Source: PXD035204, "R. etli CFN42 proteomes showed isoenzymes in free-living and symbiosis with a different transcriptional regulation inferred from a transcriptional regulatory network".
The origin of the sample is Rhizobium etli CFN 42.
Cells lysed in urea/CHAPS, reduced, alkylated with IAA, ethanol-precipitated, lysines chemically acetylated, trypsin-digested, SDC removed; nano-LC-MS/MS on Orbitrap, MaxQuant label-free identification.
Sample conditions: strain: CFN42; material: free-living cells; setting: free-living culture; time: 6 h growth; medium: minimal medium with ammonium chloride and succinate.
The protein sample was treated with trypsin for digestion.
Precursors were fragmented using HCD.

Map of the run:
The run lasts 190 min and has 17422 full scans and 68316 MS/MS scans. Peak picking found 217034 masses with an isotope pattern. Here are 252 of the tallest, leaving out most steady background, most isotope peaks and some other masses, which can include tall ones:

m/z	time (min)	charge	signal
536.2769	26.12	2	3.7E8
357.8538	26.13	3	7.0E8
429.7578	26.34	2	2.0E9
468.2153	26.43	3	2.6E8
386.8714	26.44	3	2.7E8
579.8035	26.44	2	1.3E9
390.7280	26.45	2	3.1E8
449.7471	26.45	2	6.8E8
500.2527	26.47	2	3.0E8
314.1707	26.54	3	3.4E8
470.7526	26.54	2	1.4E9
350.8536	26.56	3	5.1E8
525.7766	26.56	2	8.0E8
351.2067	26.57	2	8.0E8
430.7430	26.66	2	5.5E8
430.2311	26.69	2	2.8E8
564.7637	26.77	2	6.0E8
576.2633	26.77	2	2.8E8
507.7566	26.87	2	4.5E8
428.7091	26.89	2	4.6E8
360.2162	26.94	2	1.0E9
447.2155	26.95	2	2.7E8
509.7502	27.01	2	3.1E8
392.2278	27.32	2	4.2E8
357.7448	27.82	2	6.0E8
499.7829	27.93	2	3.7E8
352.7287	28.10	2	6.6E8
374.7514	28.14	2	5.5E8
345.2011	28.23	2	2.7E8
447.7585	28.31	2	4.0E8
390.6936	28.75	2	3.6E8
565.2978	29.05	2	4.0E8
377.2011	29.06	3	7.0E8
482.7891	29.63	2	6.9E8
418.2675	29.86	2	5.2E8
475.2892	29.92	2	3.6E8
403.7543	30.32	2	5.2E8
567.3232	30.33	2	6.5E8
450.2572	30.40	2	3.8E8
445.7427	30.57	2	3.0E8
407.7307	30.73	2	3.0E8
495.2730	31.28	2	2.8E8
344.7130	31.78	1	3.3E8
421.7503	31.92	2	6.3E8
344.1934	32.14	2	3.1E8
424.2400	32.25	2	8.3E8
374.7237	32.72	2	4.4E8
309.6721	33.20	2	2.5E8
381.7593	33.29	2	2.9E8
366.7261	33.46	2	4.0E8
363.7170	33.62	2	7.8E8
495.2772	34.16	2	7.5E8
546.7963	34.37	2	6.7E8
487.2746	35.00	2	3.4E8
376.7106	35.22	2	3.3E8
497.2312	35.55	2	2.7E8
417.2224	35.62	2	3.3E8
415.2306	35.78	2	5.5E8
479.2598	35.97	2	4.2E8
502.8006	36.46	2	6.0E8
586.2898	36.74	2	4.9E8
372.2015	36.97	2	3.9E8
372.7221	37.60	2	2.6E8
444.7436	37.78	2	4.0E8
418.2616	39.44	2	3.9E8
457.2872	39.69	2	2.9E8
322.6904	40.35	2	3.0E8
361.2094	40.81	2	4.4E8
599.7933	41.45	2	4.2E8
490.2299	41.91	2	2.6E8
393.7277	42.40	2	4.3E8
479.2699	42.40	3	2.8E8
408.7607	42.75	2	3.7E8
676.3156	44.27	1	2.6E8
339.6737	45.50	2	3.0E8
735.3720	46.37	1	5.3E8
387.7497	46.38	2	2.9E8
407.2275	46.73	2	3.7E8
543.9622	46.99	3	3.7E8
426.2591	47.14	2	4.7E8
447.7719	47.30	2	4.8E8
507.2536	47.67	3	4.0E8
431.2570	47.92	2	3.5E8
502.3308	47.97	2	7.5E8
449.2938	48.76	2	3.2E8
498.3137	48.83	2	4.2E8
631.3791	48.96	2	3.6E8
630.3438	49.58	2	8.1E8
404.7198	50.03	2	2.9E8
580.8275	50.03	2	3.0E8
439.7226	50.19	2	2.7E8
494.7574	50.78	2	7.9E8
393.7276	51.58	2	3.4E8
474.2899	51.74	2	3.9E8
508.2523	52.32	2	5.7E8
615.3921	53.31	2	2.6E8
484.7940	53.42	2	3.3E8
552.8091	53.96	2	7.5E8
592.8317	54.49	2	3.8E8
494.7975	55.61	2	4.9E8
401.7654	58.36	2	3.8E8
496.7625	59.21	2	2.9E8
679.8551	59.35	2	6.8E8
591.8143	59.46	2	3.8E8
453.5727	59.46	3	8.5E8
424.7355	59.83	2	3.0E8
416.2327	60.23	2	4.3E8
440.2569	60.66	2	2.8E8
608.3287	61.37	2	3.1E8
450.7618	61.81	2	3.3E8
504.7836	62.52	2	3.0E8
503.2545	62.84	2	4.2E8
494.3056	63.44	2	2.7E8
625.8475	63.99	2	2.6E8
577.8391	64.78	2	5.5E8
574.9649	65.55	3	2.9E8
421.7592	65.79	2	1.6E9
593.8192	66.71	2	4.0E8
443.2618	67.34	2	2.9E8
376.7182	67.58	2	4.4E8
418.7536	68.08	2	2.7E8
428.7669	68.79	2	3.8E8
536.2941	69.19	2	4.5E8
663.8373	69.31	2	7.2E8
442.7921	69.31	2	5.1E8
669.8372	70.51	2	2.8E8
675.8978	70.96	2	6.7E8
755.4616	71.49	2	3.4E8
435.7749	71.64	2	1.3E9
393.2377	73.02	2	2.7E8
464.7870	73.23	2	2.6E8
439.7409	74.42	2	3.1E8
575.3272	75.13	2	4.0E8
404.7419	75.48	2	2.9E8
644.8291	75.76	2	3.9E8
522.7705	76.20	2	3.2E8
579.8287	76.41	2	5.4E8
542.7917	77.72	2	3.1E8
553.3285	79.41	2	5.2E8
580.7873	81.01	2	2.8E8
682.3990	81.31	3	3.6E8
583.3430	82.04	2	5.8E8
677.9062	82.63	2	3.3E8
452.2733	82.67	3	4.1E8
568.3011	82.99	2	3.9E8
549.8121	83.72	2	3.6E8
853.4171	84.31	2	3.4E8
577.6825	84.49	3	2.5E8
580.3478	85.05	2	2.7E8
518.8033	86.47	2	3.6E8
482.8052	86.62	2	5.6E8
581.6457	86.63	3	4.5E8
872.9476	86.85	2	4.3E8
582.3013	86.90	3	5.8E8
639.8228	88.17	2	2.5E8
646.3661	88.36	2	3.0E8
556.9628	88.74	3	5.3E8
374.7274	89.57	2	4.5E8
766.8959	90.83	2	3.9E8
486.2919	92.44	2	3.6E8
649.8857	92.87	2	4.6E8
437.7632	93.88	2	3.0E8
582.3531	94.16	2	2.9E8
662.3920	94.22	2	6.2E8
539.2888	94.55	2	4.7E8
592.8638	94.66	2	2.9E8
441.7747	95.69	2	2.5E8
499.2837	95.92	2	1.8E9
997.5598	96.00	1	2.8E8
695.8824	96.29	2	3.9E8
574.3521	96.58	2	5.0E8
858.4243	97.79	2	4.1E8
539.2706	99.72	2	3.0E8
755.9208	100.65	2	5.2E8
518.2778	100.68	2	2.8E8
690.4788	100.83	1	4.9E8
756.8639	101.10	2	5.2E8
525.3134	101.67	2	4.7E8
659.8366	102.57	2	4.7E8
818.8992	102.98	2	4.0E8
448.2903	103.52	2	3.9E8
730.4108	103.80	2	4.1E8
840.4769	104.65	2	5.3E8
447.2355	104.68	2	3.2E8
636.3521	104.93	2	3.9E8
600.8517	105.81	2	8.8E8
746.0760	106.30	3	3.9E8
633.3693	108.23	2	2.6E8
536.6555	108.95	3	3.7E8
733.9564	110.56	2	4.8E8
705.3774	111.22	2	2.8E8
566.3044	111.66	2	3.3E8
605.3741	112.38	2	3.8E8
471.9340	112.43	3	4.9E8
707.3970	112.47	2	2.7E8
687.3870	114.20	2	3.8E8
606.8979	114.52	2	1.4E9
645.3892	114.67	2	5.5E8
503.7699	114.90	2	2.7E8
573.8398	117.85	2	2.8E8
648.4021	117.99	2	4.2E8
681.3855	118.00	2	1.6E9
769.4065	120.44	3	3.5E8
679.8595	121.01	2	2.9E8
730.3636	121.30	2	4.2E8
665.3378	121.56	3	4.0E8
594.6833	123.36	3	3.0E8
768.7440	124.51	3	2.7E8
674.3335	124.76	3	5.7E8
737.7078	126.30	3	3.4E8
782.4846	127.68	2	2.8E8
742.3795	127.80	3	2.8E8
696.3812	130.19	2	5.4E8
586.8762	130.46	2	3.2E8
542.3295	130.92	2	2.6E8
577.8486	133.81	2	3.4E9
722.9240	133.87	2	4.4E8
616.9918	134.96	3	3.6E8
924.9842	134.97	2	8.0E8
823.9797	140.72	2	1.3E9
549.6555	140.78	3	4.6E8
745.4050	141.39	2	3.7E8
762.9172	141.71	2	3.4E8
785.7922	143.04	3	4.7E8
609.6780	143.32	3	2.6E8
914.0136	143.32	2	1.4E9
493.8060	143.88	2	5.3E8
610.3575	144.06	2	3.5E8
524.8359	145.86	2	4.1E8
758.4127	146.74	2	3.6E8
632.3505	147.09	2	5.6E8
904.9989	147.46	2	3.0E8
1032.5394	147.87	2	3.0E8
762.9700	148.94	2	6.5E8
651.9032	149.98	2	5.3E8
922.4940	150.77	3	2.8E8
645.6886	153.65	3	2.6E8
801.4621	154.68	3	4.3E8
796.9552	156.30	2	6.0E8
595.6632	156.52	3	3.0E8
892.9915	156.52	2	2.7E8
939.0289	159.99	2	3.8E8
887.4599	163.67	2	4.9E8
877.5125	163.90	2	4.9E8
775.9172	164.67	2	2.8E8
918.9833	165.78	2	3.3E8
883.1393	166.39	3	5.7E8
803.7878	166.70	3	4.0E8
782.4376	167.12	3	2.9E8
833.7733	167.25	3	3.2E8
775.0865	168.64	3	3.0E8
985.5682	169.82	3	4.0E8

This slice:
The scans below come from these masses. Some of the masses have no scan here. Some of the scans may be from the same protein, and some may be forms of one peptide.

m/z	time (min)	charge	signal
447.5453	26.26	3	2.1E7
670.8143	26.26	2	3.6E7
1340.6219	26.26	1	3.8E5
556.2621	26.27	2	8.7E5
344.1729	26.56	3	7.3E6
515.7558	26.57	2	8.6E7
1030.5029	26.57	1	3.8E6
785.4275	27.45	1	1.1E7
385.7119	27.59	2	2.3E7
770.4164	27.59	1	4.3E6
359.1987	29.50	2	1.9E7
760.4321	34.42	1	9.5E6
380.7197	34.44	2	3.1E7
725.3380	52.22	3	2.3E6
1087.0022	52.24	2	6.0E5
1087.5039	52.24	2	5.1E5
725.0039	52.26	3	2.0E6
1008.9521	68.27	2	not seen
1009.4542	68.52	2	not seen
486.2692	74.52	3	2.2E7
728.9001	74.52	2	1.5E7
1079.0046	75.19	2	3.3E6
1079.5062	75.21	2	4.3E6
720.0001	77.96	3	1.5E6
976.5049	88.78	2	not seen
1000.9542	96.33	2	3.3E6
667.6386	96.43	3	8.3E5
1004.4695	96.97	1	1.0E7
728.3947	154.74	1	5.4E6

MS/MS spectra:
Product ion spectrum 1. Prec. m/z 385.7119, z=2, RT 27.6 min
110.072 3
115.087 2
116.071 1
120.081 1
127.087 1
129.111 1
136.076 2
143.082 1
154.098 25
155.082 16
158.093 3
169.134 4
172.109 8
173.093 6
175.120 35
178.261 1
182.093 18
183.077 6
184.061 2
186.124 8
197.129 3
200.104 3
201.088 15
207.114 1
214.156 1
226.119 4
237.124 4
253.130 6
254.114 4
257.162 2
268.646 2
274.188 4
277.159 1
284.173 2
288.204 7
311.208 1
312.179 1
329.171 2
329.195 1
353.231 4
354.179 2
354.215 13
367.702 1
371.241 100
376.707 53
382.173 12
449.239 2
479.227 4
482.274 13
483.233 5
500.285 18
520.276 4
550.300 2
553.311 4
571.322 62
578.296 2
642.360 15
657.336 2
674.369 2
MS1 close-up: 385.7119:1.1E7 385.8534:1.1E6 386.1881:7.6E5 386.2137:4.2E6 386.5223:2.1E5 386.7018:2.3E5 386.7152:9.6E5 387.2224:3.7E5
Peak labels: [(371.241, "y3"), (571.322, "y5"), (376.707, "prec-H2O 2+"), (175.120, "y1"), (500.285, "y4"), (182.093, "b2-H2O"), (642.360, "y6"), (201.088, "AE internal"), (354.215, "y3-NH3"), (482.274, "y4-H2O"), (382.173, "b4-H2O"), (172.109, "a2"), (253.130, "b3-H2O"), (173.093, "AE-CO internal"), (183.077, "b2-NH3"), (479.227, "b5-H2O"), (553.311, "y5-H2O"), (254.114, "b3-NH3"), (169.134, "PV-CO internal"), (353.231, "y3-H2O"), (274.188, "y2"), (197.129, "PV internal"), (200.104, "b2"), (158.093, "y1-NH3"), (578.296, "b6-H2O"), (257.162, "y2-NH3"), (115.087, "AA-CO internal"), (143.082, "AA internal"), (277.159, "y5-H2O 2+")]
Top hit: QAAEPVR
ID confidence: 99%
Also possible: n/a
Source protein: Cell division protein FtsZ (ftsZ, Q2K6C8)

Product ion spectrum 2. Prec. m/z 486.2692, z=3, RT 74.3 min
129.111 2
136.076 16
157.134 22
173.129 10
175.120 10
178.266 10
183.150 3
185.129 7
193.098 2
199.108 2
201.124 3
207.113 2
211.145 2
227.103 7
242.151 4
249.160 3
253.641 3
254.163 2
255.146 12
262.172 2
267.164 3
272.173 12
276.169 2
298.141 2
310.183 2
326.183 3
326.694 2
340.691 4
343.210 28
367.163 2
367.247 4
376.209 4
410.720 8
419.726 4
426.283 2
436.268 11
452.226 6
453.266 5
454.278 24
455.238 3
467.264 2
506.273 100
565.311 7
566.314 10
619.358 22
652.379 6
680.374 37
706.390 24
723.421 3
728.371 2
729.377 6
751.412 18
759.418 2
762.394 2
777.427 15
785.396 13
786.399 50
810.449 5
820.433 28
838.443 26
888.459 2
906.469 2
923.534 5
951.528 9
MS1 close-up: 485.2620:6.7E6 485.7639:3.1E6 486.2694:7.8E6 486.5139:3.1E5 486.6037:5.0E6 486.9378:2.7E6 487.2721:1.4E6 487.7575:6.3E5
Peak labels: [(506.273, "y4"), (680.374, "b6"), (820.433, "b8-H2O"), (343.210, "y3"), (838.443, "b8"), (454.278, "b4"), (706.390, "y6"), (619.358, "y5"), (751.412, "b7"), (136.076, "imm(Y)"), (777.427, "y7"), (255.146, "y2-NH3"), (272.173, "y2"), (436.268, "b4-H2O"), (175.120, "y1"), (173.129, "LS-CO internal"), (951.528, "b9"), (410.720, "b8-H2O 2+"), (227.103, "PE internal"), (652.379, "a6"), (923.534, "a9"), (810.449, "a8"), (419.726, "b8 2+"), (367.247, "b3"), (376.209, "b7 2+"), (340.691, "b6 2+"), (253.641, "y4 2+"), (723.421, "a7"), (183.150, "PL-CO internal"), (267.164, "b5-H2O 2+"), (201.124, "LS internal"), (326.183, "y3-NH3"), (310.183, "y5 2+"), (276.169, "b5 2+"), (254.163, "b2"), (298.141, "PEA internal"), (906.469, "y8"), (759.418, "y7-H2O"), (199.108, "PE-CO internal"), (467.264, "b9-H2O 2+"), (888.459, "y8-H2O"), (211.145, "PL internal"), (426.283, "a4")]
Top hit: RPLSPEASLYAPR
ID confidence: 99%
Also possible: n/a
Source protein: Cell division protein FtsZ (ftsZ, Q2K6C8)
Likely interfering peptide: ALGYIYNR, charge 2, m/z 485.26; its peaks: b2 185.129, b3 242.151, y3 452.226, y4 565.311, y5 728.371, y6 785.396

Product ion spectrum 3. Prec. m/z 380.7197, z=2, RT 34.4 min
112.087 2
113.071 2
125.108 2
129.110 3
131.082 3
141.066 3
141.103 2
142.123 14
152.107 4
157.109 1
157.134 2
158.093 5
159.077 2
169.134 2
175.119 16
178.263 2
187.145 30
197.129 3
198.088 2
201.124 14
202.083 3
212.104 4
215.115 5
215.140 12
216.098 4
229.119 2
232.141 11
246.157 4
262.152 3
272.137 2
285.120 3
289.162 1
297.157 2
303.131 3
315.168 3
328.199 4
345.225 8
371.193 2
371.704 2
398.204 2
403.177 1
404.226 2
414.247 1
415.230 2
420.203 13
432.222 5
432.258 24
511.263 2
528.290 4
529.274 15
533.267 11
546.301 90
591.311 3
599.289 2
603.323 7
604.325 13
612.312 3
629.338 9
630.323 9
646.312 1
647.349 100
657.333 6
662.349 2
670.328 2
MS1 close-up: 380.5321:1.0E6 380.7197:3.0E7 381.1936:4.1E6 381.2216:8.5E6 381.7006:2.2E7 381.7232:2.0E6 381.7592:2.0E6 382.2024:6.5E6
Peak labels: [(647.349, "y6"), (546.301, "y5"), (187.145, "a2"), (432.258, "y4"), (175.119, "y1"), (529.274, "y5-NH3"), (201.124, "SL internal"), (215.140, "b2"), (232.141, "y2"), (630.323, "y6-NH3"), (629.338, "y6-H2O"), (345.225, "y3"), (215.115, "y2-NH3"), (158.093, "y1-NH3"), (216.098, "TN internal"), (328.199, "y3-NH3"), (528.290, "y5-H2O"), (315.168, "NSL internal"), (303.131, "TNS internal"), (202.083, "NS internal"), (197.129, "b2-H2O"), (285.120, "TNS-H2O internal"), (415.230, "y4-NH3"), (398.204, "b4-H2O"), (297.157, "NSL-H2O internal"), (198.088, "TN-H2O internal"), (112.087, "imm(R-NH3)"), (157.109, "y1-H2O"), (414.247, "y4-H2O")]
Top hit: ITNSLGR
ID confidence: 99%
Also possible: n/a
Source protein: Cell division protein FtsZ (ftsZ, Q2K6C8)

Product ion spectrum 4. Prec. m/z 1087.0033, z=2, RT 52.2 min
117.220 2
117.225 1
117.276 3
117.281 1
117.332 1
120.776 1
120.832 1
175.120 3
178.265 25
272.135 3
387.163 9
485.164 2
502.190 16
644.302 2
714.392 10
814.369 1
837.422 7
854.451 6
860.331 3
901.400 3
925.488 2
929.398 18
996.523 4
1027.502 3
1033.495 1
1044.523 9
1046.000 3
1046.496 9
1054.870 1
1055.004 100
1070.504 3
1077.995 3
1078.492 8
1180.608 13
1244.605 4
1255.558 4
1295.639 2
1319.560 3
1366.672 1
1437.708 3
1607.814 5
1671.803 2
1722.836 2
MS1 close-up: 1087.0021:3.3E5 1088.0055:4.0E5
Peak labels: [(1055.004, "prec-CH4SO 2+"), (929.398, "b9"), (502.190, "b4"), (1180.608, "y12-CH4SO"), (387.163, "b3"), (1078.492, "prec-NH3 2+"), (837.422, "y8-NH3"), (854.451, "y8"), (1607.814, "y17-CH4SO"), (996.523, "y10"), (1244.605, "y12"), (1255.558, "b13-CH4SO"), (175.120, "y1"), (901.400, "a9"), (1077.995, "prec-H2O 2+"), (272.135, "b2"), (1319.560, "b13"), (1437.708, "y15-CH4SO"), (1671.803, "y17"), (485.164, "b4-NH3"), (925.488, "y9"), (1722.836, "y18-CH4SO"), (1295.639, "y13-CH4SO"), (1366.672, "y14-CH4SO"), (814.369, "b8")]
Top hit: RDDDAVAADM[+15.9949]TAAPPAASQQR
ID confidence: 90%
Also possible: n/a
Source protein: Cell division protein FtsZ (ftsZ, Q2K6C8)

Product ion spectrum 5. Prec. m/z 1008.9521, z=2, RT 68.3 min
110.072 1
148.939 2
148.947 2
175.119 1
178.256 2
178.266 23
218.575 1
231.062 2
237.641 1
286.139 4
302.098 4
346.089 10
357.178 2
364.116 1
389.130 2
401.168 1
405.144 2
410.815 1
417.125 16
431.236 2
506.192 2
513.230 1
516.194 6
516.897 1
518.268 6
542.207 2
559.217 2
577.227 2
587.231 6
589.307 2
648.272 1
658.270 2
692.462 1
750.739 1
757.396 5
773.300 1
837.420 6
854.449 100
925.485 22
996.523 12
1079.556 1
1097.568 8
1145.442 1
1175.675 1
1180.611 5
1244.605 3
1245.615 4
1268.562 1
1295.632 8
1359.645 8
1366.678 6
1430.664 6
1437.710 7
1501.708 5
Compared with scan 4, this peptide measures about 156.10 Da lighter. Shared peaks include scan 4's y1, y8, y9, y10 and y12. Moved by the same mass: that scan's b3 to 231.062 (b2 here), b4 to 346.089 (b3 here), b8 to 658.270 (b7 here), b9 to 773.300 (b8 here).
Peak labels: [(854.449, "y8"), (925.485, "y9"), (417.125, "b4"), (996.523, "y10"), (346.089, "b3"), (1097.568, "y11"), (1295.632, "y13-CH4SO"), (1359.645, "y13"), (1437.710, "y15-CH4SO"), (837.420, "y8-NH3"), (518.268, "y4"), (1366.678, "y14-CH4SO"), (1430.664, "y14"), (516.194, "b5"), (587.231, "b6"), (757.396, "y7"), (1180.611, "y12-CH4SO"), (1501.708, "y15"), (1245.615, "y12 13C"), (286.139, "DAV internal"), (302.098, "DDA internal"), (1244.605, "y12"), (658.270, "b7"), (405.144, "AADM[+15.9949] internal"), (431.236, "y3"), (389.130, "a4"), (589.307, "y5"), (357.178, "DAVA internal"), (231.062, "b2"), (1079.556, "y11-H2O"), (175.119, "y1"), (1145.442, "b12-H2O"), (364.116, "DM[+15.9949]T internal"), (401.168, "DDAV internal"), (773.300, "b8")]
Top hit: DDDAVAADM[+15.9949]TAAPPAASQQR
ID confidence: 99%
Also possible: n/a
Source protein: Cell division protein FtsZ (ftsZ, Q2K6C8)

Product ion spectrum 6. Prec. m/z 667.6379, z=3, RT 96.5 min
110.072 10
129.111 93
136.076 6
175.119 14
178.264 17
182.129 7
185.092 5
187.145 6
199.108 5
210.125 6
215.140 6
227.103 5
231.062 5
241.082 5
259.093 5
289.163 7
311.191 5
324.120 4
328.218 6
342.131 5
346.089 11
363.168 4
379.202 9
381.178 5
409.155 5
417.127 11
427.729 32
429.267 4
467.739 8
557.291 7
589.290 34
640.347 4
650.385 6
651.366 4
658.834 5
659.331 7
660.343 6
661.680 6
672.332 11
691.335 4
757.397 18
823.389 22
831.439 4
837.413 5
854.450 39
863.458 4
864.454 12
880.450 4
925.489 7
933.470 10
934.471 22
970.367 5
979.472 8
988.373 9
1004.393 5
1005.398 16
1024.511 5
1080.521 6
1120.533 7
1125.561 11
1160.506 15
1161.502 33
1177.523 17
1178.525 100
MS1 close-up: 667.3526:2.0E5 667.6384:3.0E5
Against scan 5, the neutral mass is about 16.00 Da lighter. The peaks in common include that scan's b2, b3, b4, y1, y7, y8 and y9.
Peak labels: [(854.450, "y8"), (427.729, "y8 2+"), (757.397, "y7"), (175.119, "y1"), (417.127, "b4"), (346.089, "b3"), (379.202, "y7 2+"), (925.489, "y9"), (660.343, "y6"), (231.062, "b2")]
Top hit: DDDAVAADMTAAPPAASQQR
ID confidence: 99%
Also possible: n/a
Source protein: Cell division protein FtsZ (ftsZ, Q2K6C8)

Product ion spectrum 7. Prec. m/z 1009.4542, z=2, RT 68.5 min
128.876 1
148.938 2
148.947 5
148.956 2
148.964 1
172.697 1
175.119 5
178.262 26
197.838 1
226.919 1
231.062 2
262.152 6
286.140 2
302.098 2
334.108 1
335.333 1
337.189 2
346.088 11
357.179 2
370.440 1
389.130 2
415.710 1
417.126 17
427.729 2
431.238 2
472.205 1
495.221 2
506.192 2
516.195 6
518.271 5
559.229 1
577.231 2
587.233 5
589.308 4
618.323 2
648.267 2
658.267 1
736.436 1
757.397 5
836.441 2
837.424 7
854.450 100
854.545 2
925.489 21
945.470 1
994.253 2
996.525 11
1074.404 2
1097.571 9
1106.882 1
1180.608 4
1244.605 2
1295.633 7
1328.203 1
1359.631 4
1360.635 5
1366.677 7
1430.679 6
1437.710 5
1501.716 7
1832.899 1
Peak labels: [(854.450, "y8"), (925.489, "y9"), (417.126, "b4"), (996.525, "y10"), (346.088, "b3"), (1097.571, "y11"), (1366.677, "y14-CH4SO"), (1501.716, "y15"), (1295.633, "y13-CH4SO"), (837.424, "y8-NH3"), (1430.679, "y14"), (516.195, "b5"), (1437.710, "y15-CH4SO"), (175.119, "y1"), (587.233, "b6"), (518.271, "y4"), (1360.635, "y13 13C"), (757.397, "y7"), (589.308, "y5"), (1359.631, "y13"), (1180.608, "y12-CH4SO"), (302.098, "DDA internal"), (431.238, "y3"), (286.140, "DAV internal"), (1074.404, "b11-H2O"), (836.441, "y8-H2O"), (357.179, "DAVA internal"), (231.062, "b2"), (1244.605, "y12"), (337.189, "AAPP internal"), (389.130, "a4"), (334.108, "ADM[+15.9949] internal"), (658.267, "b7")]
Top hit: DDDAVAADM[+15.9949]TAAPPAASQQR picked at isotope +1
ID confidence: 99%
Also possible: n/a
Source protein: Cell division protein FtsZ (ftsZ, Q2K6C8)

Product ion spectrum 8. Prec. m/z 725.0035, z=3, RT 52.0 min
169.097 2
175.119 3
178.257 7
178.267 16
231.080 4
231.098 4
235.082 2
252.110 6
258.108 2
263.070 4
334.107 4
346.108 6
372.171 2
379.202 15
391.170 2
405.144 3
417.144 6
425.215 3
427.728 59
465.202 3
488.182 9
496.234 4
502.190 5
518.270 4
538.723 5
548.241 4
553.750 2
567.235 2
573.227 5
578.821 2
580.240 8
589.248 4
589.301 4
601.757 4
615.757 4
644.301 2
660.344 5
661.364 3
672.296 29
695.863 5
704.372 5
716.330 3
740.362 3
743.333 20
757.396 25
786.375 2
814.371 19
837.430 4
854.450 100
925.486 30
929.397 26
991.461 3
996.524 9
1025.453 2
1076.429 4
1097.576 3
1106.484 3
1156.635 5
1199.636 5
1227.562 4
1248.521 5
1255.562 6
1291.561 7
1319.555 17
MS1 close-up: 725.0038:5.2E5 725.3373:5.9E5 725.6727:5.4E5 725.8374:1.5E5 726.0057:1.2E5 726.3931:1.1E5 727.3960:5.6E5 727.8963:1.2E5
The same neutral mass as scan 4, at another charge and at about the same time. Recurring here: scan 4's b4, b8, b9, b13, y1, y8, y9 and y10.
Peak labels: [(854.450, "y8"), (427.728, "y8 2+"), (925.486, "y9"), (672.296, "b6"), (929.397, "b9"), (757.396, "y7"), (743.333, "b7"), (814.371, "b8"), (1319.555, "b13"), (379.202, "y7 2+"), (996.524, "y10"), (580.240, "b11-H2O 2+"), (1291.561, "a13"), (1255.562, "b13-CH4SO"), (502.190, "b4"), (1248.521, "b12"), (538.723, "b10 2+"), (573.227, "b5"), (660.344, "y6"), (1076.429, "b10"), (263.070, "DM[+15.9949] internal"), (589.248, "b11 2+"), (615.757, "b12-H2O 2+"), (589.301, "y5"), (837.430, "y8-NH3"), (334.107, "ADM[+15.9949] internal"), (518.270, "y4"), (465.202, "b9 2+"), (405.144, "AADM[+15.9949] internal"), (1097.576, "y11"), (175.119, "y1"), (644.301, "a6"), (258.108, "AAD internal"), (169.097, "AP internal"), (786.375, "a8"), (372.171, "b7 2+")]
Top hit: RDDDAVAADM[+15.9949]TAAPPAASQQR
ID confidence: 99%
Also possible: n/a
Source protein: Cell division protein FtsZ (ftsZ, Q2K6C8)

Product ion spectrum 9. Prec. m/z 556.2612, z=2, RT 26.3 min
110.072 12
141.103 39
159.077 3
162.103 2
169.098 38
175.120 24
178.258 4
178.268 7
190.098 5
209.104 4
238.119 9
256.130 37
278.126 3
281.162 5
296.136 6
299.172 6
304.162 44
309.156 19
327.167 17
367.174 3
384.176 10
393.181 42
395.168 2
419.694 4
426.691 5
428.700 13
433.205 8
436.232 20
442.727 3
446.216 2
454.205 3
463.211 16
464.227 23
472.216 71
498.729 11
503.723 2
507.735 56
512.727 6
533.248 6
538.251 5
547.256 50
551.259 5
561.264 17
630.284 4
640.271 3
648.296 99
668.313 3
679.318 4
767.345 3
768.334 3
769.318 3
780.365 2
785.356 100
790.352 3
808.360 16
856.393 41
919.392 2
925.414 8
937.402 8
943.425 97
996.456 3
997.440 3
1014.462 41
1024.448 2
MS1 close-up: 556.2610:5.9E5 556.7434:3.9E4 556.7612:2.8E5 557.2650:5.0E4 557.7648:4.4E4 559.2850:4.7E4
Peak labels: [(785.356, "y6"), (648.296, "y5"), (943.425, "y8"), (472.216, "y8 2+"), (507.735, "y9 2+"), (547.256, "prec-H2O 2+"), (304.162, "y2"), (393.181, "y6 2+"), (856.393, "y7"), (1014.462, "y9"), (141.103, "a2"), (169.098, "b2"), (256.130, "b3"), (175.120, "y1"), (464.227, "b5"), (436.232, "a5"), (309.156, "b4-H2O"), (327.167, "b4"), (561.264, "y4"), (463.211, "y8-H2O 2+"), (808.360, "b8"), (428.700, "y7 2+"), (110.072, "imm(H)"), (498.729, "y9-H2O 2+"), (384.176, "y6-H2O 2+"), (238.119, "b3-H2O"), (937.402, "b9"), (925.414, "y8-H2O"), (433.205, "y3"), (299.172, "a4"), (296.136, "SAH internal"), (533.248, "b6-H2O"), (551.259, "b6"), (630.284, "y5-H2O"), (209.104, "AH internal"), (679.318, "b7"), (419.694, "y7-H2O 2+"), (767.345, "y6-H2O"), (159.077, "AS internal"), (997.440, "y9-NH3"), (367.174, "ASAH internal"), (768.334, "y6-NH3"), (996.456, "y9-H2O"), (278.126, "SAH-H2O internal"), (790.352, "b8-H2O"), (919.392, "b9-H2O"), (780.365, "a8"), (446.216, "b5-H2O")]
Top hit: PASAHSQEER
ID confidence: 99%
Also possible: n/a
Source protein: Cell division protein FtsZ (ftsZ, Q2K6C8)

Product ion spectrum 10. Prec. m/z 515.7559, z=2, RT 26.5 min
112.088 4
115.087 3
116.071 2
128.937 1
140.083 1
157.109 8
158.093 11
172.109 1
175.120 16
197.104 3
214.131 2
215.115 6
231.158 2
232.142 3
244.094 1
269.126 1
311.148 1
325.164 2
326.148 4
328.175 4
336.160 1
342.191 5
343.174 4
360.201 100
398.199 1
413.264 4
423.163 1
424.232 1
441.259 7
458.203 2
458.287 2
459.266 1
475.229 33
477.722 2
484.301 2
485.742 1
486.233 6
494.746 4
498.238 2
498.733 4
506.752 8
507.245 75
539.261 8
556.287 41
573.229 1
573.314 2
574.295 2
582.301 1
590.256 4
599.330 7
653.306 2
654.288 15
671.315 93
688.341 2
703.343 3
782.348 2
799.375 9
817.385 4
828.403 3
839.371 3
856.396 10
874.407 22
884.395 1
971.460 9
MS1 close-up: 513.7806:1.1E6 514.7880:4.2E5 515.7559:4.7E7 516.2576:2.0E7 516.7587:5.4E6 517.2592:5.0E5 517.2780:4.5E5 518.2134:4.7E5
Peak labels: [(360.201, "y3"), (671.315, "b6"), (507.245, "prec-NH3 2+"), (556.287, "b5"), (475.229, "y4"), (874.407, "y8"), (175.120, "y1"), (654.288, "b6-NH3"), (158.093, "y1-NH3"), (856.396, "b8"), (799.375, "b7"), (539.261, "b5-NH3"), (506.752, "prec-H2O 2+"), (157.109, "y1-H2O"), (441.259, "b4"), (215.115, "y2-NH3"), (342.191, "y3-H2O"), (590.256, "y5"), (343.174, "y3-NH3"), (112.088, "imm(R-NH3)"), (817.385, "y7"), (328.175, "b3"), (413.264, "a4"), (232.142, "y2"), (839.371, "b8-NH3"), (703.343, "y6"), (828.403, "a8"), (197.104, "b2-NH3"), (458.203, "y4-NH3"), (214.131, "b2"), (782.348, "b7-NH3"), (653.306, "b6-H2O"), (573.229, "y5-NH3"), (424.232, "b4-NH3"), (311.148, "b3-NH3"), (244.094, "DQ internal"), (336.160, "b6 2+")]
Top hit: RGNLDDQGR
ID confidence: 99%
Also possible: n/a
Source protein: Cell division protein FtsZ (ftsZ, Q2K6C8)

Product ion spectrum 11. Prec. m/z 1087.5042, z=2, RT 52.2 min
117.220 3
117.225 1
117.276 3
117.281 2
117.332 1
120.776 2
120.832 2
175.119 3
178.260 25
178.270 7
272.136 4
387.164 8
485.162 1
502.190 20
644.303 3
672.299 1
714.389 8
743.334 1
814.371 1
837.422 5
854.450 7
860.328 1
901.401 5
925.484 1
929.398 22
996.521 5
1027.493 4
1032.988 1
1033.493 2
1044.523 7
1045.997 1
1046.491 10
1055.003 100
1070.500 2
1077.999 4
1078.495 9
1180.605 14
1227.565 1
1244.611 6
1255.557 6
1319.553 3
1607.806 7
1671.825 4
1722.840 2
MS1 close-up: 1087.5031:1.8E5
Peak labels: [(1055.003, "prec-CH4SO 2+"), (929.398, "b9"), (502.190, "b4"), (1180.605, "y12-CH4SO"), (1078.495, "prec-NH3 2+"), (387.164, "b3"), (854.450, "y8"), (1255.557, "b13-CH4SO"), (1244.611, "y12"), (837.422, "y8-NH3"), (996.521, "y10"), (901.401, "a9"), (1077.999, "prec-H2O 2+"), (1671.825, "y17"), (272.136, "b2"), (175.119, "y1"), (1319.553, "b13"), (644.303, "a6"), (1722.840, "y18-CH4SO"), (743.334, "b7"), (925.484, "y9"), (672.299, "b6"), (485.162, "b4-NH3"), (814.371, "b8")]
Top hit: RDDDAVAADM[+15.9949]TAAPPAASQQR picked at isotope +1
ID confidence: 99%
Also possible: n/a
Source protein: Cell division protein FtsZ (ftsZ, Q2K6C8)

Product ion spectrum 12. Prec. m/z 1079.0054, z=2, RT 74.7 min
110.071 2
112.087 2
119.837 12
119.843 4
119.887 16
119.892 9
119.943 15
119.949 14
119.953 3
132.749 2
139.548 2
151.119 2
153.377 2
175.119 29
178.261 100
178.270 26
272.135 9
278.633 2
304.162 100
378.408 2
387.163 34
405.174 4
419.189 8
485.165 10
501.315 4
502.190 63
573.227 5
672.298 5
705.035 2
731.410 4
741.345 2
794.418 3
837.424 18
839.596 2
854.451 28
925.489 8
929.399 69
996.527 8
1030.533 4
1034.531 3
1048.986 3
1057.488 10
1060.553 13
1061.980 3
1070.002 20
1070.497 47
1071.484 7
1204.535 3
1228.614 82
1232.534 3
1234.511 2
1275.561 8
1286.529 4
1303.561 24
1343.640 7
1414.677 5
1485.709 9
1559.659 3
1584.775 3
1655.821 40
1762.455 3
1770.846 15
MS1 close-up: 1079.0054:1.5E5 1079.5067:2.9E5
Against scan 8, the neutral mass is about 15.99 Da lighter. Recurring here: that scan's b4, b5, b6, b9, y1, y8, y9 and y10. Moved by the same mass: that scan's b12 to 1232.534, b13 to 1303.561.
Peak labels: [(1228.614, "y12"), (929.399, "b9"), (502.190, "b4"), (1070.497, "prec-NH3 2+"), (1655.821, "y17"), (387.163, "b3"), (175.119, "y1"), (854.451, "y8"), (1303.561, "b13"), (1070.002, "prec-H2O 2+"), (837.424, "y8-NH3"), (1770.846, "y18"), (485.165, "b4-NH3"), (272.135, "b2"), (1485.709, "y15"), (1275.561, "a13"), (996.527, "y10"), (925.489, "y9"), (1343.640, "y13"), (573.227, "b5"), (672.298, "b6"), (1414.677, "y14"), (1286.529, "b13-NH3"), (1204.535, "a12"), (1232.534, "b12"), (1584.775, "y16"), (112.087, "imm(R-NH3)")]
Top hit: RDDDAVAADMTAAPPAASQQR
ID confidence: 99%
Also possible: n/a
Source protein: Cell division protein FtsZ (ftsZ, Q2K6C8)

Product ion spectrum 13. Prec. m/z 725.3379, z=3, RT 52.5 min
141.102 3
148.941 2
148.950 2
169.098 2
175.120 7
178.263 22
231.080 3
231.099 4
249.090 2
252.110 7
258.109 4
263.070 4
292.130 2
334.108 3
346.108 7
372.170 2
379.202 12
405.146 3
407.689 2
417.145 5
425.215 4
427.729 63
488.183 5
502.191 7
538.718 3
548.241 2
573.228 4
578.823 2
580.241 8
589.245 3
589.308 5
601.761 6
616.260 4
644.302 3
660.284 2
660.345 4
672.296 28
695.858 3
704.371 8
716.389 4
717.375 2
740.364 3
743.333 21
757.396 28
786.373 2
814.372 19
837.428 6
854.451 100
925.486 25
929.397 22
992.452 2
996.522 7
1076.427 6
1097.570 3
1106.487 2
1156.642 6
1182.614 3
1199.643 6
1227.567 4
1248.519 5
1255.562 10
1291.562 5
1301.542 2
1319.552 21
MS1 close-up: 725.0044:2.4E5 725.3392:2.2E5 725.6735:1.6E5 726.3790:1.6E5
Peak labels: [(854.451, "y8"), (427.729, "y8 2+"), (757.396, "y7"), (672.296, "b6"), (925.486, "y9"), (929.397, "b9"), (743.333, "b7"), (1319.552, "b13"), (814.372, "b8"), (379.202, "y7 2+"), (1255.562, "b13-CH4SO"), (580.241, "b11-H2O 2+"), (175.120, "y1"), (996.522, "y10"), (502.191, "b4"), (837.428, "y8-NH3"), (1076.427, "b10"), (1248.519, "b12"), (1291.562, "a13"), (589.308, "y5"), (660.345, "y6"), (263.070, "DM[+15.9949] internal"), (258.109, "AAD internal"), (573.228, "b5"), (589.245, "b11 2+"), (405.146, "AADM[+15.9949] internal"), (1097.570, "y11"), (334.108, "ADM[+15.9949] internal"), (141.102, "AP-CO internal"), (231.080, "M[+15.9949]T-H2O internal"), (740.364, "y7-NH3"), (644.302, "a6"), (538.718, "b10 2+"), (169.098, "AP internal"), (407.689, "b8 2+"), (372.170, "b7 2+"), (660.284, "b13 2+"), (1301.542, "b13-H2O"), (786.373, "a8"), (249.090, "M[+15.9949]T internal")]
Top hit: RDDDAVAADM[+15.9949]TAAPPAASQQR picked at isotope +1
ID confidence: 99%
Also possible: n/a
Source protein: Cell division protein FtsZ (ftsZ, Q2K6C8)

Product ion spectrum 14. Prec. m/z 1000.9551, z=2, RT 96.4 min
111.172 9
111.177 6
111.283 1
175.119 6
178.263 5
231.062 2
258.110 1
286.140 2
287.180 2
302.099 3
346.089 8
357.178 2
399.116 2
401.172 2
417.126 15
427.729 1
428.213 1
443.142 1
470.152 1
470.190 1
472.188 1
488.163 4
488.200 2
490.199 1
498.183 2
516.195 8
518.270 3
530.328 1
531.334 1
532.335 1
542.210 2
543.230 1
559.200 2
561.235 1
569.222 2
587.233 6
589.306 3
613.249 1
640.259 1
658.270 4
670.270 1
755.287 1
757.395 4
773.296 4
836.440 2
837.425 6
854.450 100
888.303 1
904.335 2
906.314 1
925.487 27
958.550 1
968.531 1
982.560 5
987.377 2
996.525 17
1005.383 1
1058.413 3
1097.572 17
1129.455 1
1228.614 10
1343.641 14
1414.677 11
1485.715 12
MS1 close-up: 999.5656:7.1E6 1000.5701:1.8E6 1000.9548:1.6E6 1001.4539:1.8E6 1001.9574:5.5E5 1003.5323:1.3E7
The same neutral mass as scan 6, in a different charge state and at about the same time. The peaks in common include scan 6's b2, b3, b4, y1, y7, y8 and y9.
Peak labels: [(854.450, "y8"), (925.487, "y9"), (1097.572, "y11"), (996.525, "y10"), (417.126, "b4"), (1343.641, "y13"), (1485.715, "y15"), (1414.677, "y14"), (1228.614, "y12"), (346.089, "b3"), (516.195, "b5"), (587.233, "b6"), (837.425, "y8-NH3"), (175.119, "y1"), (658.270, "b7"), (773.296, "b8"), (757.395, "y7"), (518.270, "y4"), (1058.413, "b11-H2O"), (589.306, "y5"), (302.099, "DDA internal"), (987.377, "b10-H2O"), (357.178, "DAVA internal"), (904.335, "b9"), (836.440, "y8-H2O"), (286.140, "DAV internal"), (498.183, "b5-H2O"), (231.062, "b2"), (569.222, "b6-H2O"), (399.116, "b4-H2O"), (488.200, "a5"), (1005.383, "b10"), (258.110, "AAD internal"), (1129.455, "b12-H2O"), (640.259, "b7-H2O"), (755.287, "b8-H2O")]
Top hit: DDDAVAADMTAAPPAASQQR
ID confidence: 99%
Also possible: n/a
Source protein: Cell division protein FtsZ (ftsZ, Q2K6C8)

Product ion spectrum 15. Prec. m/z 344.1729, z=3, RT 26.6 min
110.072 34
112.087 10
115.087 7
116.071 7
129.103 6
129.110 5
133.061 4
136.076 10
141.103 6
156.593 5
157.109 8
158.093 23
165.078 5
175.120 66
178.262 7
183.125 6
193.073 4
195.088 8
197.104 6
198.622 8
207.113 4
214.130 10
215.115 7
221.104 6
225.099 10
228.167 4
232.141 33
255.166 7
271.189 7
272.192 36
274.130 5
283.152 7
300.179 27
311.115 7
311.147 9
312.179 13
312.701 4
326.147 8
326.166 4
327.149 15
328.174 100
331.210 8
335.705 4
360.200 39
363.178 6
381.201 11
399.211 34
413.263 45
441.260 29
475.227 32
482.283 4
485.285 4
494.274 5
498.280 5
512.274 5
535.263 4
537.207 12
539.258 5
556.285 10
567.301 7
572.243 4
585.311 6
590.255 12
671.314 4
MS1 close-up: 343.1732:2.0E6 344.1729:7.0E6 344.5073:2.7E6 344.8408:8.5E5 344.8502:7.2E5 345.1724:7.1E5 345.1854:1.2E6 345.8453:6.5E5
Same neutral mass as scan 10, in a different charge state and at about the same time. Shared peaks include scan 10's b4, b5, b6, y1, y2, y3, y4 and y5.
Peak labels: [(328.174, "b3"), (175.120, "y1"), (413.263, "a4"), (360.200, "y3"), (232.141, "y2"), (475.227, "y4"), (441.260, "b4"), (300.179, "a3"), (158.093, "y1-NH3"), (590.255, "y5"), (112.087, "imm(R-NH3)"), (556.285, "b5"), (214.130, "b2"), (311.147, "b3-NH3"), (157.109, "y1-H2O"), (215.115, "y2-NH3"), (197.104, "b2-NH3"), (539.258, "b5-NH3"), (671.314, "b6"), (572.243, "y5-H2O")]
Top hit: RGNLDDQGR
ID confidence: 99%
Also possible: n/a
Source protein: Cell division protein FtsZ (ftsZ, Q2K6C8)

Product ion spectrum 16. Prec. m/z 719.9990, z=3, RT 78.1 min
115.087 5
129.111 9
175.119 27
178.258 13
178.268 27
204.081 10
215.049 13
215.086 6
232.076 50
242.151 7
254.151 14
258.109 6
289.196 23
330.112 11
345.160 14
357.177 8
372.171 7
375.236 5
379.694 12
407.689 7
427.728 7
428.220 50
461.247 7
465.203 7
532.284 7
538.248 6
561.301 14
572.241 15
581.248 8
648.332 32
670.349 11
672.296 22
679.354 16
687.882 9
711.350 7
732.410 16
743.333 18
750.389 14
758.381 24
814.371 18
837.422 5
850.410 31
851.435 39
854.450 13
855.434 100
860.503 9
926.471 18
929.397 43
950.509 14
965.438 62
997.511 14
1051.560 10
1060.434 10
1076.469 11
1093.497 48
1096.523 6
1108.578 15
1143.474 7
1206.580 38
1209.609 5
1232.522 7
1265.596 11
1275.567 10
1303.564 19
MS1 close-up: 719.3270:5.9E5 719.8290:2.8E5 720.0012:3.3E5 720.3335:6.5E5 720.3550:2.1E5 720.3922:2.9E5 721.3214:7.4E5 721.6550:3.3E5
Against scan 12, this peptide measures about 0.98 Da heavier. Recurring here: scan 12's b6, b9, b12, b13 and y1. Moved by the same mass: scan 12's y8 to 855.434, y9 to 926.471, y10 to 997.511.
Peak labels: [(855.434, "y8"), (428.220, "y8 2+"), (929.397, "b9"), (175.119, "y1"), (758.381, "y7"), (672.296, "b6"), (1303.564, "b13"), (743.333, "b7"), (814.371, "b8"), (926.471, "y9"), (572.241, "b11-H2O 2+"), (997.511, "y10"), (379.694, "y7 2+"), (1060.434, "b10"), (1275.567, "a13"), (357.177, "DAVA internal"), (581.248, "b11 2+"), (1232.522, "b12"), (372.171, "b7 2+"), (465.203, "b9 2+"), (407.689, "b8 2+"), (1143.474, "b11-H2O"), (242.151, "AVA internal"), (258.109, "AAD internal"), (837.422, "y8-H2O")]
Top hit: RDDDAVAADMTAAPPAASQQ[+0.9840]R
ID confidence: 60%
Also possible: RDDDAVAADMTAAPPAASQ[+0.9840]QR (35%)
Source protein: Cell division protein FtsZ (ftsZ, Q2K6C8)

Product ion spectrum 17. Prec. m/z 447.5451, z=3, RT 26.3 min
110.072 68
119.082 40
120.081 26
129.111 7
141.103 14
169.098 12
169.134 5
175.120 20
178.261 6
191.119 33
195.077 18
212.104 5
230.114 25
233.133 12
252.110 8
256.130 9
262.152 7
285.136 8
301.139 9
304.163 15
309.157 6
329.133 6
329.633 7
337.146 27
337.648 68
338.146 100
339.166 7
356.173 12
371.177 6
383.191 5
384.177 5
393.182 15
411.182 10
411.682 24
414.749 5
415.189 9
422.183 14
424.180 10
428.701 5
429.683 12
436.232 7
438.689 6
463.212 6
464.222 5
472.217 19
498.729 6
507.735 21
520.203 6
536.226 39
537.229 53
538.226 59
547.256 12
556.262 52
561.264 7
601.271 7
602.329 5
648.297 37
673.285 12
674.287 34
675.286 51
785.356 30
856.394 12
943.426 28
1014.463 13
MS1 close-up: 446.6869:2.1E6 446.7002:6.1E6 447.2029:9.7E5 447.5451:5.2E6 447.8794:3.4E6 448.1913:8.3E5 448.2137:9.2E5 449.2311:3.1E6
Relative to scan 9, this peptide measures about 229.11 Da heavier. The two peak together, so the shorter may have broken off the longer in the ion source. Recurring here: that scan's y6, y6 2+, y7, y7 2+, y8, y8 2+, y9 and y9 2+.
Peak labels: [(110.072, "imm(H)"), (648.297, "y5"), (785.356, "y6"), (943.426, "y8"), (230.114, "b2"), (507.735, "y9 2+"), (175.120, "y1"), (472.217, "y8 2+"), (304.163, "y2"), (393.182, "y6 2+"), (1014.463, "y9"), (856.394, "y7"), (547.256, "y10-H2O 2+"), (256.130, "PAS internal"), (561.264, "y4"), (498.729, "y9-H2O 2+"), (463.212, "y8-H2O 2+"), (309.157, "b3-H2O"), (371.177, "y10 3+"), (384.177, "y6-H2O 2+"), (428.701, "y7 2+"), (212.104, "b2-H2O")]
Top hit: TQPASAHSQEER
ID confidence: 99%
Also possible: n/a
Source protein: Cell division protein FtsZ (ftsZ, Q2K6C8)
Likely interfering peptide: AFHNSC[+57.0215]R, charge 2, m/z 446.20; its peaks: b3 356.173, y3 422.183, y4 536.226, y5 673.285

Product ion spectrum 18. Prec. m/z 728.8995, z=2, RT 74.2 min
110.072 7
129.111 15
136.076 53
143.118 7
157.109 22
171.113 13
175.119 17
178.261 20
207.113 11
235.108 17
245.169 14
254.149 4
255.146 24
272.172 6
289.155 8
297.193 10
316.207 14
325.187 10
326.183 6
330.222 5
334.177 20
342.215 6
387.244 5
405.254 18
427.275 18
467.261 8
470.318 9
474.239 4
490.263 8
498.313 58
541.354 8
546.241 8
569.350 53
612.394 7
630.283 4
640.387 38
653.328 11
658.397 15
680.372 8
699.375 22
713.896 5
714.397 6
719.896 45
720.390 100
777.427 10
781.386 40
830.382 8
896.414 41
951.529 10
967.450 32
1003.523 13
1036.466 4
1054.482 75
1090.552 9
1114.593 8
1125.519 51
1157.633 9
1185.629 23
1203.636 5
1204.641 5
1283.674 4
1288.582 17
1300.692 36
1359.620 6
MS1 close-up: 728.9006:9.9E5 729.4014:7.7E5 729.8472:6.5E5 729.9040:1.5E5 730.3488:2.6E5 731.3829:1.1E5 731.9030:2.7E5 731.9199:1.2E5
The same neutral mass as scan 2, at another charge and at about the same time. Recurring here: scan 2's b6, b9, y1, y2 and y7.
Peak labels: [(720.390, "prec-NH3 2+"), (136.076, "imm(Y)"), (719.896, "prec-H2O 2+"), (1300.692, "y12"), (255.146, "y2-NH3"), (1185.629, "b11"), (157.109, "y1-H2O"), (175.119, "y1"), (1003.523, "y9"), (951.529, "b9"), (777.427, "y7"), (1157.633, "a11"), (1090.552, "y10"), (467.261, "b9-H2O 2+"), (1114.593, "b10"), (680.372, "b6"), (272.172, "y2"), (326.183, "y3-NH3"), (1204.641, "y11 13C"), (1203.636, "y11"), (1283.674, "y12-NH3")]
Top hit: RPLSPEASLYAPR
ID confidence: 99%
Also possible: n/a
Source protein: Cell division protein FtsZ (ftsZ, Q2K6C8)

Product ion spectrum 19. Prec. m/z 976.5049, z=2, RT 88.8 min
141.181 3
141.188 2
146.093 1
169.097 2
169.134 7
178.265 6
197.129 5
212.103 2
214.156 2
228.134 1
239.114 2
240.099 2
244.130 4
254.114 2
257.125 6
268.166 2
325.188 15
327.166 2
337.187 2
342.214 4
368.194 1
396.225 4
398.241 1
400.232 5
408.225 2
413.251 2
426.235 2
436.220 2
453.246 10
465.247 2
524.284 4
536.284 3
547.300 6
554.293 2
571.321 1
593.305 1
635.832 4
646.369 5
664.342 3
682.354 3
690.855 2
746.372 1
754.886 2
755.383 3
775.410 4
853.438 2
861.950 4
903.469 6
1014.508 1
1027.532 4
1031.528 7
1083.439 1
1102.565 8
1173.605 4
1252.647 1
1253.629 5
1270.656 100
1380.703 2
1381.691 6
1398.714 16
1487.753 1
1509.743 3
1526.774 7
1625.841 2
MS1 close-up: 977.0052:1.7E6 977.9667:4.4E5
Peak labels: [(1270.656, "y11"), (1398.714, "y12"), (325.188, "PVQ internal"), (453.246, "PVQQ internal"), (1102.565, "y9"), (1031.528, "y8"), (169.134, "PV-CO internal"), (1526.774, "y13"), (1381.691, "y12-NH3"), (903.469, "y7"), (547.300, "y4"), (257.125, "QQ internal"), (400.232, "y3"), (646.369, "y5"), (197.129, "PV internal"), (1253.629, "y11-NH3"), (244.130, "y2"), (635.832, "y11 2+"), (1173.605, "y10"), (861.950, "y15 2+"), (396.225, "APVQ internal"), (775.410, "y6"), (682.354, "b7"), (536.284, "b6-H2O"), (664.342, "b7-H2O"), (755.383, "y13-NH3 2+"), (1509.743, "y13-NH3"), (853.438, "y15-NH3 2+"), (327.166, "b4"), (1380.703, "y12-H2O"), (212.103, "b3-H2O"), (754.886, "y13-H2O 2+"), (690.855, "y12-H2O 2+"), (1625.841, "y14"), (408.225, "b5-H2O"), (426.235, "b5"), (554.293, "b6"), (268.166, "APV internal"), (169.097, "AP internal"), (368.194, "QPAA internal"), (398.241, "a5"), (1252.647, "y11-H2O"), (228.134, "VQ internal"), (1014.508, "y8-NH3")]
Top hit: ASAPVQQPAAQQEVFRPQ
ID confidence: 99%
Also possible: n/a
Source protein: Cell division protein FtsZ (ftsZ, Q2K6C8)

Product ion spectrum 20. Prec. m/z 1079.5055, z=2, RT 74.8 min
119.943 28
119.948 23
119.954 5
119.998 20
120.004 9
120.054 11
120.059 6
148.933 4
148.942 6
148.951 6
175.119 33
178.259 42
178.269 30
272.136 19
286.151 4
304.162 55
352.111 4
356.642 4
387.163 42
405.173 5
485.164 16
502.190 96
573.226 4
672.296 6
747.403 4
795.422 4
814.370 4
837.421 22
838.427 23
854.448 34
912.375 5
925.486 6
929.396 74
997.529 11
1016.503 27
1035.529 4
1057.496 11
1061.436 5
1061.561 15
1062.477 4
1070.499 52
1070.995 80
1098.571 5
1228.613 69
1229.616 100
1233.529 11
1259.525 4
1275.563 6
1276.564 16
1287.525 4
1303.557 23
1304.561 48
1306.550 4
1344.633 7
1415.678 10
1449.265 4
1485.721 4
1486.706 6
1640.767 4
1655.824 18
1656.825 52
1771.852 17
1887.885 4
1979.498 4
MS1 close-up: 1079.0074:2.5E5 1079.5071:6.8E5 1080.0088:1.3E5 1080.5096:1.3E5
Peak labels: [(1229.616, "y12 13C"), (502.190, "b4"), (1070.995, "prec-NH3 2+ 13C"), (929.396, "b9"), (1228.613, "y12"), (1656.825, "y17 13C"), (1070.499, "prec-NH3 2+"), (1304.561, "b13 13C"), (387.163, "b3"), (854.448, "y8"), (175.119, "y1"), (1303.557, "b13"), (838.427, "y8-NH3 13C"), (837.421, "y8-NH3"), (272.136, "b2"), (1655.824, "y17"), (485.164, "b4-NH3"), (1276.564, "a13 13C"), (925.486, "y9"), (1275.563, "a13"), (672.296, "b6"), (912.375, "b9-NH3"), (573.226, "b5"), (814.370, "b8"), (286.151, "y2-NH3"), (1485.721, "y15")]
Top hit: RDDDAVAADMTAAPPAASQQR picked at isotope +1
ID confidence: 99%
Also possible: n/a
Source protein: Cell division protein FtsZ (ftsZ, Q2K6C8)

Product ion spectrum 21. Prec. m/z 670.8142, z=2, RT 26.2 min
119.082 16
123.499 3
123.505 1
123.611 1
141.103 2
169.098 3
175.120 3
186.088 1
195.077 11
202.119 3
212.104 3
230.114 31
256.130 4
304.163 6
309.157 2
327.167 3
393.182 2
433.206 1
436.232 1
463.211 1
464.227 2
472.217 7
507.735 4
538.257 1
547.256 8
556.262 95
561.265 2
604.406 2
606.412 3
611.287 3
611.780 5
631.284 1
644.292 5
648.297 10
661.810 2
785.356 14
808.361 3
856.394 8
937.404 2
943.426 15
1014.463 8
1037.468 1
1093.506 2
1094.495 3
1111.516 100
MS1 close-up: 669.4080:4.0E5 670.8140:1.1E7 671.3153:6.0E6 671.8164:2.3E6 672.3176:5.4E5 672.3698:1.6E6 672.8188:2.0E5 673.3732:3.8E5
The same neutral mass as scan 17, at another charge and at about the same time. The peaks in common include that scan's y5, y6, y6 2+, y7, y8, y8 2+, y9 and y9 2+.
Peak labels: [(1111.516, "y10"), (230.114, "b2"), (943.426, "y8"), (785.356, "y6"), (648.297, "y5"), (856.394, "y7"), (547.256, "y10-H2O 2+"), (1014.463, "y9"), (472.217, "y8 2+"), (304.163, "y2"), (611.780, "y11-NH3 2+"), (507.735, "y9 2+"), (256.130, "PAS internal"), (1094.495, "y10-NH3"), (212.104, "b2-H2O"), (202.119, "a2"), (327.167, "b3"), (175.120, "y1"), (611.287, "y11-H2O 2+"), (169.098, "PA internal"), (464.227, "PASAH internal"), (1093.506, "y10-H2O"), (309.157, "b3-H2O"), (661.810, "prec-H2O 2+"), (561.265, "y4"), (141.103, "PA-CO internal"), (393.182, "y6 2+"), (1037.468, "b10"), (463.211, "y8-H2O 2+"), (433.206, "y3")]
Top hit: TQPASAHSQEER
ID confidence: 99%
Also possible: n/a
Source protein: Cell division protein FtsZ (ftsZ, Q2K6C8)

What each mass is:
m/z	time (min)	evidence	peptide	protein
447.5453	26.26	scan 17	TQPASAHSQEER	ftsZ
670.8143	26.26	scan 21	TQPASAHSQEER	ftsZ
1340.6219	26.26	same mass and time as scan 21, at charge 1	TQPASAHSQEER	ftsZ
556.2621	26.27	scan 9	PASAHSQEER	ftsZ
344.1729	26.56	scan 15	RGNLDDQGR	ftsZ
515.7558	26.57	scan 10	RGNLDDQGR	ftsZ
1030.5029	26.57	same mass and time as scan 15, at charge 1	RGNLDDQGR	ftsZ
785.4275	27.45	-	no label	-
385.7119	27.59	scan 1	QAAEPVR	ftsZ
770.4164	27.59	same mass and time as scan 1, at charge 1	QAAEPVR	ftsZ
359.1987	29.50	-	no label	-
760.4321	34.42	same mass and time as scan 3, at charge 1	ITNSLGR	ftsZ
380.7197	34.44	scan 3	ITNSLGR	ftsZ
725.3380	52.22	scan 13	RDDDAVAADM[+15.9949]TAAPPAASQQR picked at isotope +1	ftsZ
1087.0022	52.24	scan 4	RDDDAVAADM[+15.9949]TAAPPAASQQR	ftsZ
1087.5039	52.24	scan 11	RDDDAVAADM[+15.9949]TAAPPAASQQR picked at isotope +1	ftsZ
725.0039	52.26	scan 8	RDDDAVAADM[+15.9949]TAAPPAASQQR	ftsZ
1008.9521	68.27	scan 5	DDDAVAADM[+15.9949]TAAPPAASQQR	ftsZ
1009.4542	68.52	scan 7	DDDAVAADM[+15.9949]TAAPPAASQQR picked at isotope +1	ftsZ
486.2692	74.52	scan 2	RPLSPEASLYAPR	ftsZ
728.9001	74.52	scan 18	RPLSPEASLYAPR	ftsZ
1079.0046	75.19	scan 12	RDDDAVAADMTAAPPAASQQR	ftsZ
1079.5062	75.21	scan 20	RDDDAVAADMTAAPPAASQQR picked at isotope +1	ftsZ
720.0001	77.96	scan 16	RDDDAVAADMTAAPPAASQQ[+0.9840]R (site uncertain)	ftsZ
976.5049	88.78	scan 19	ASAPVQQPAAQQEVFRPQ	ftsZ
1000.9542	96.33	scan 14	DDDAVAADMTAAPPAASQQR	ftsZ
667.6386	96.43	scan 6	DDDAVAADMTAAPPAASQQR	ftsZ
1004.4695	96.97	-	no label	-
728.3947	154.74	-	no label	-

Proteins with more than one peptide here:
- Scans 1, 2, 3, 4, 5, 6, 7, 8, 9, 10, 11, 12, 13, 14, 15, 16, 17, 18, 19, 20 and 21: 9 peptides of Cell division protein FtsZ (ftsZ, Q2K6C8). These scans cover residues 355-372, 425-431, 450-461 and 470-519 of its 544 residues.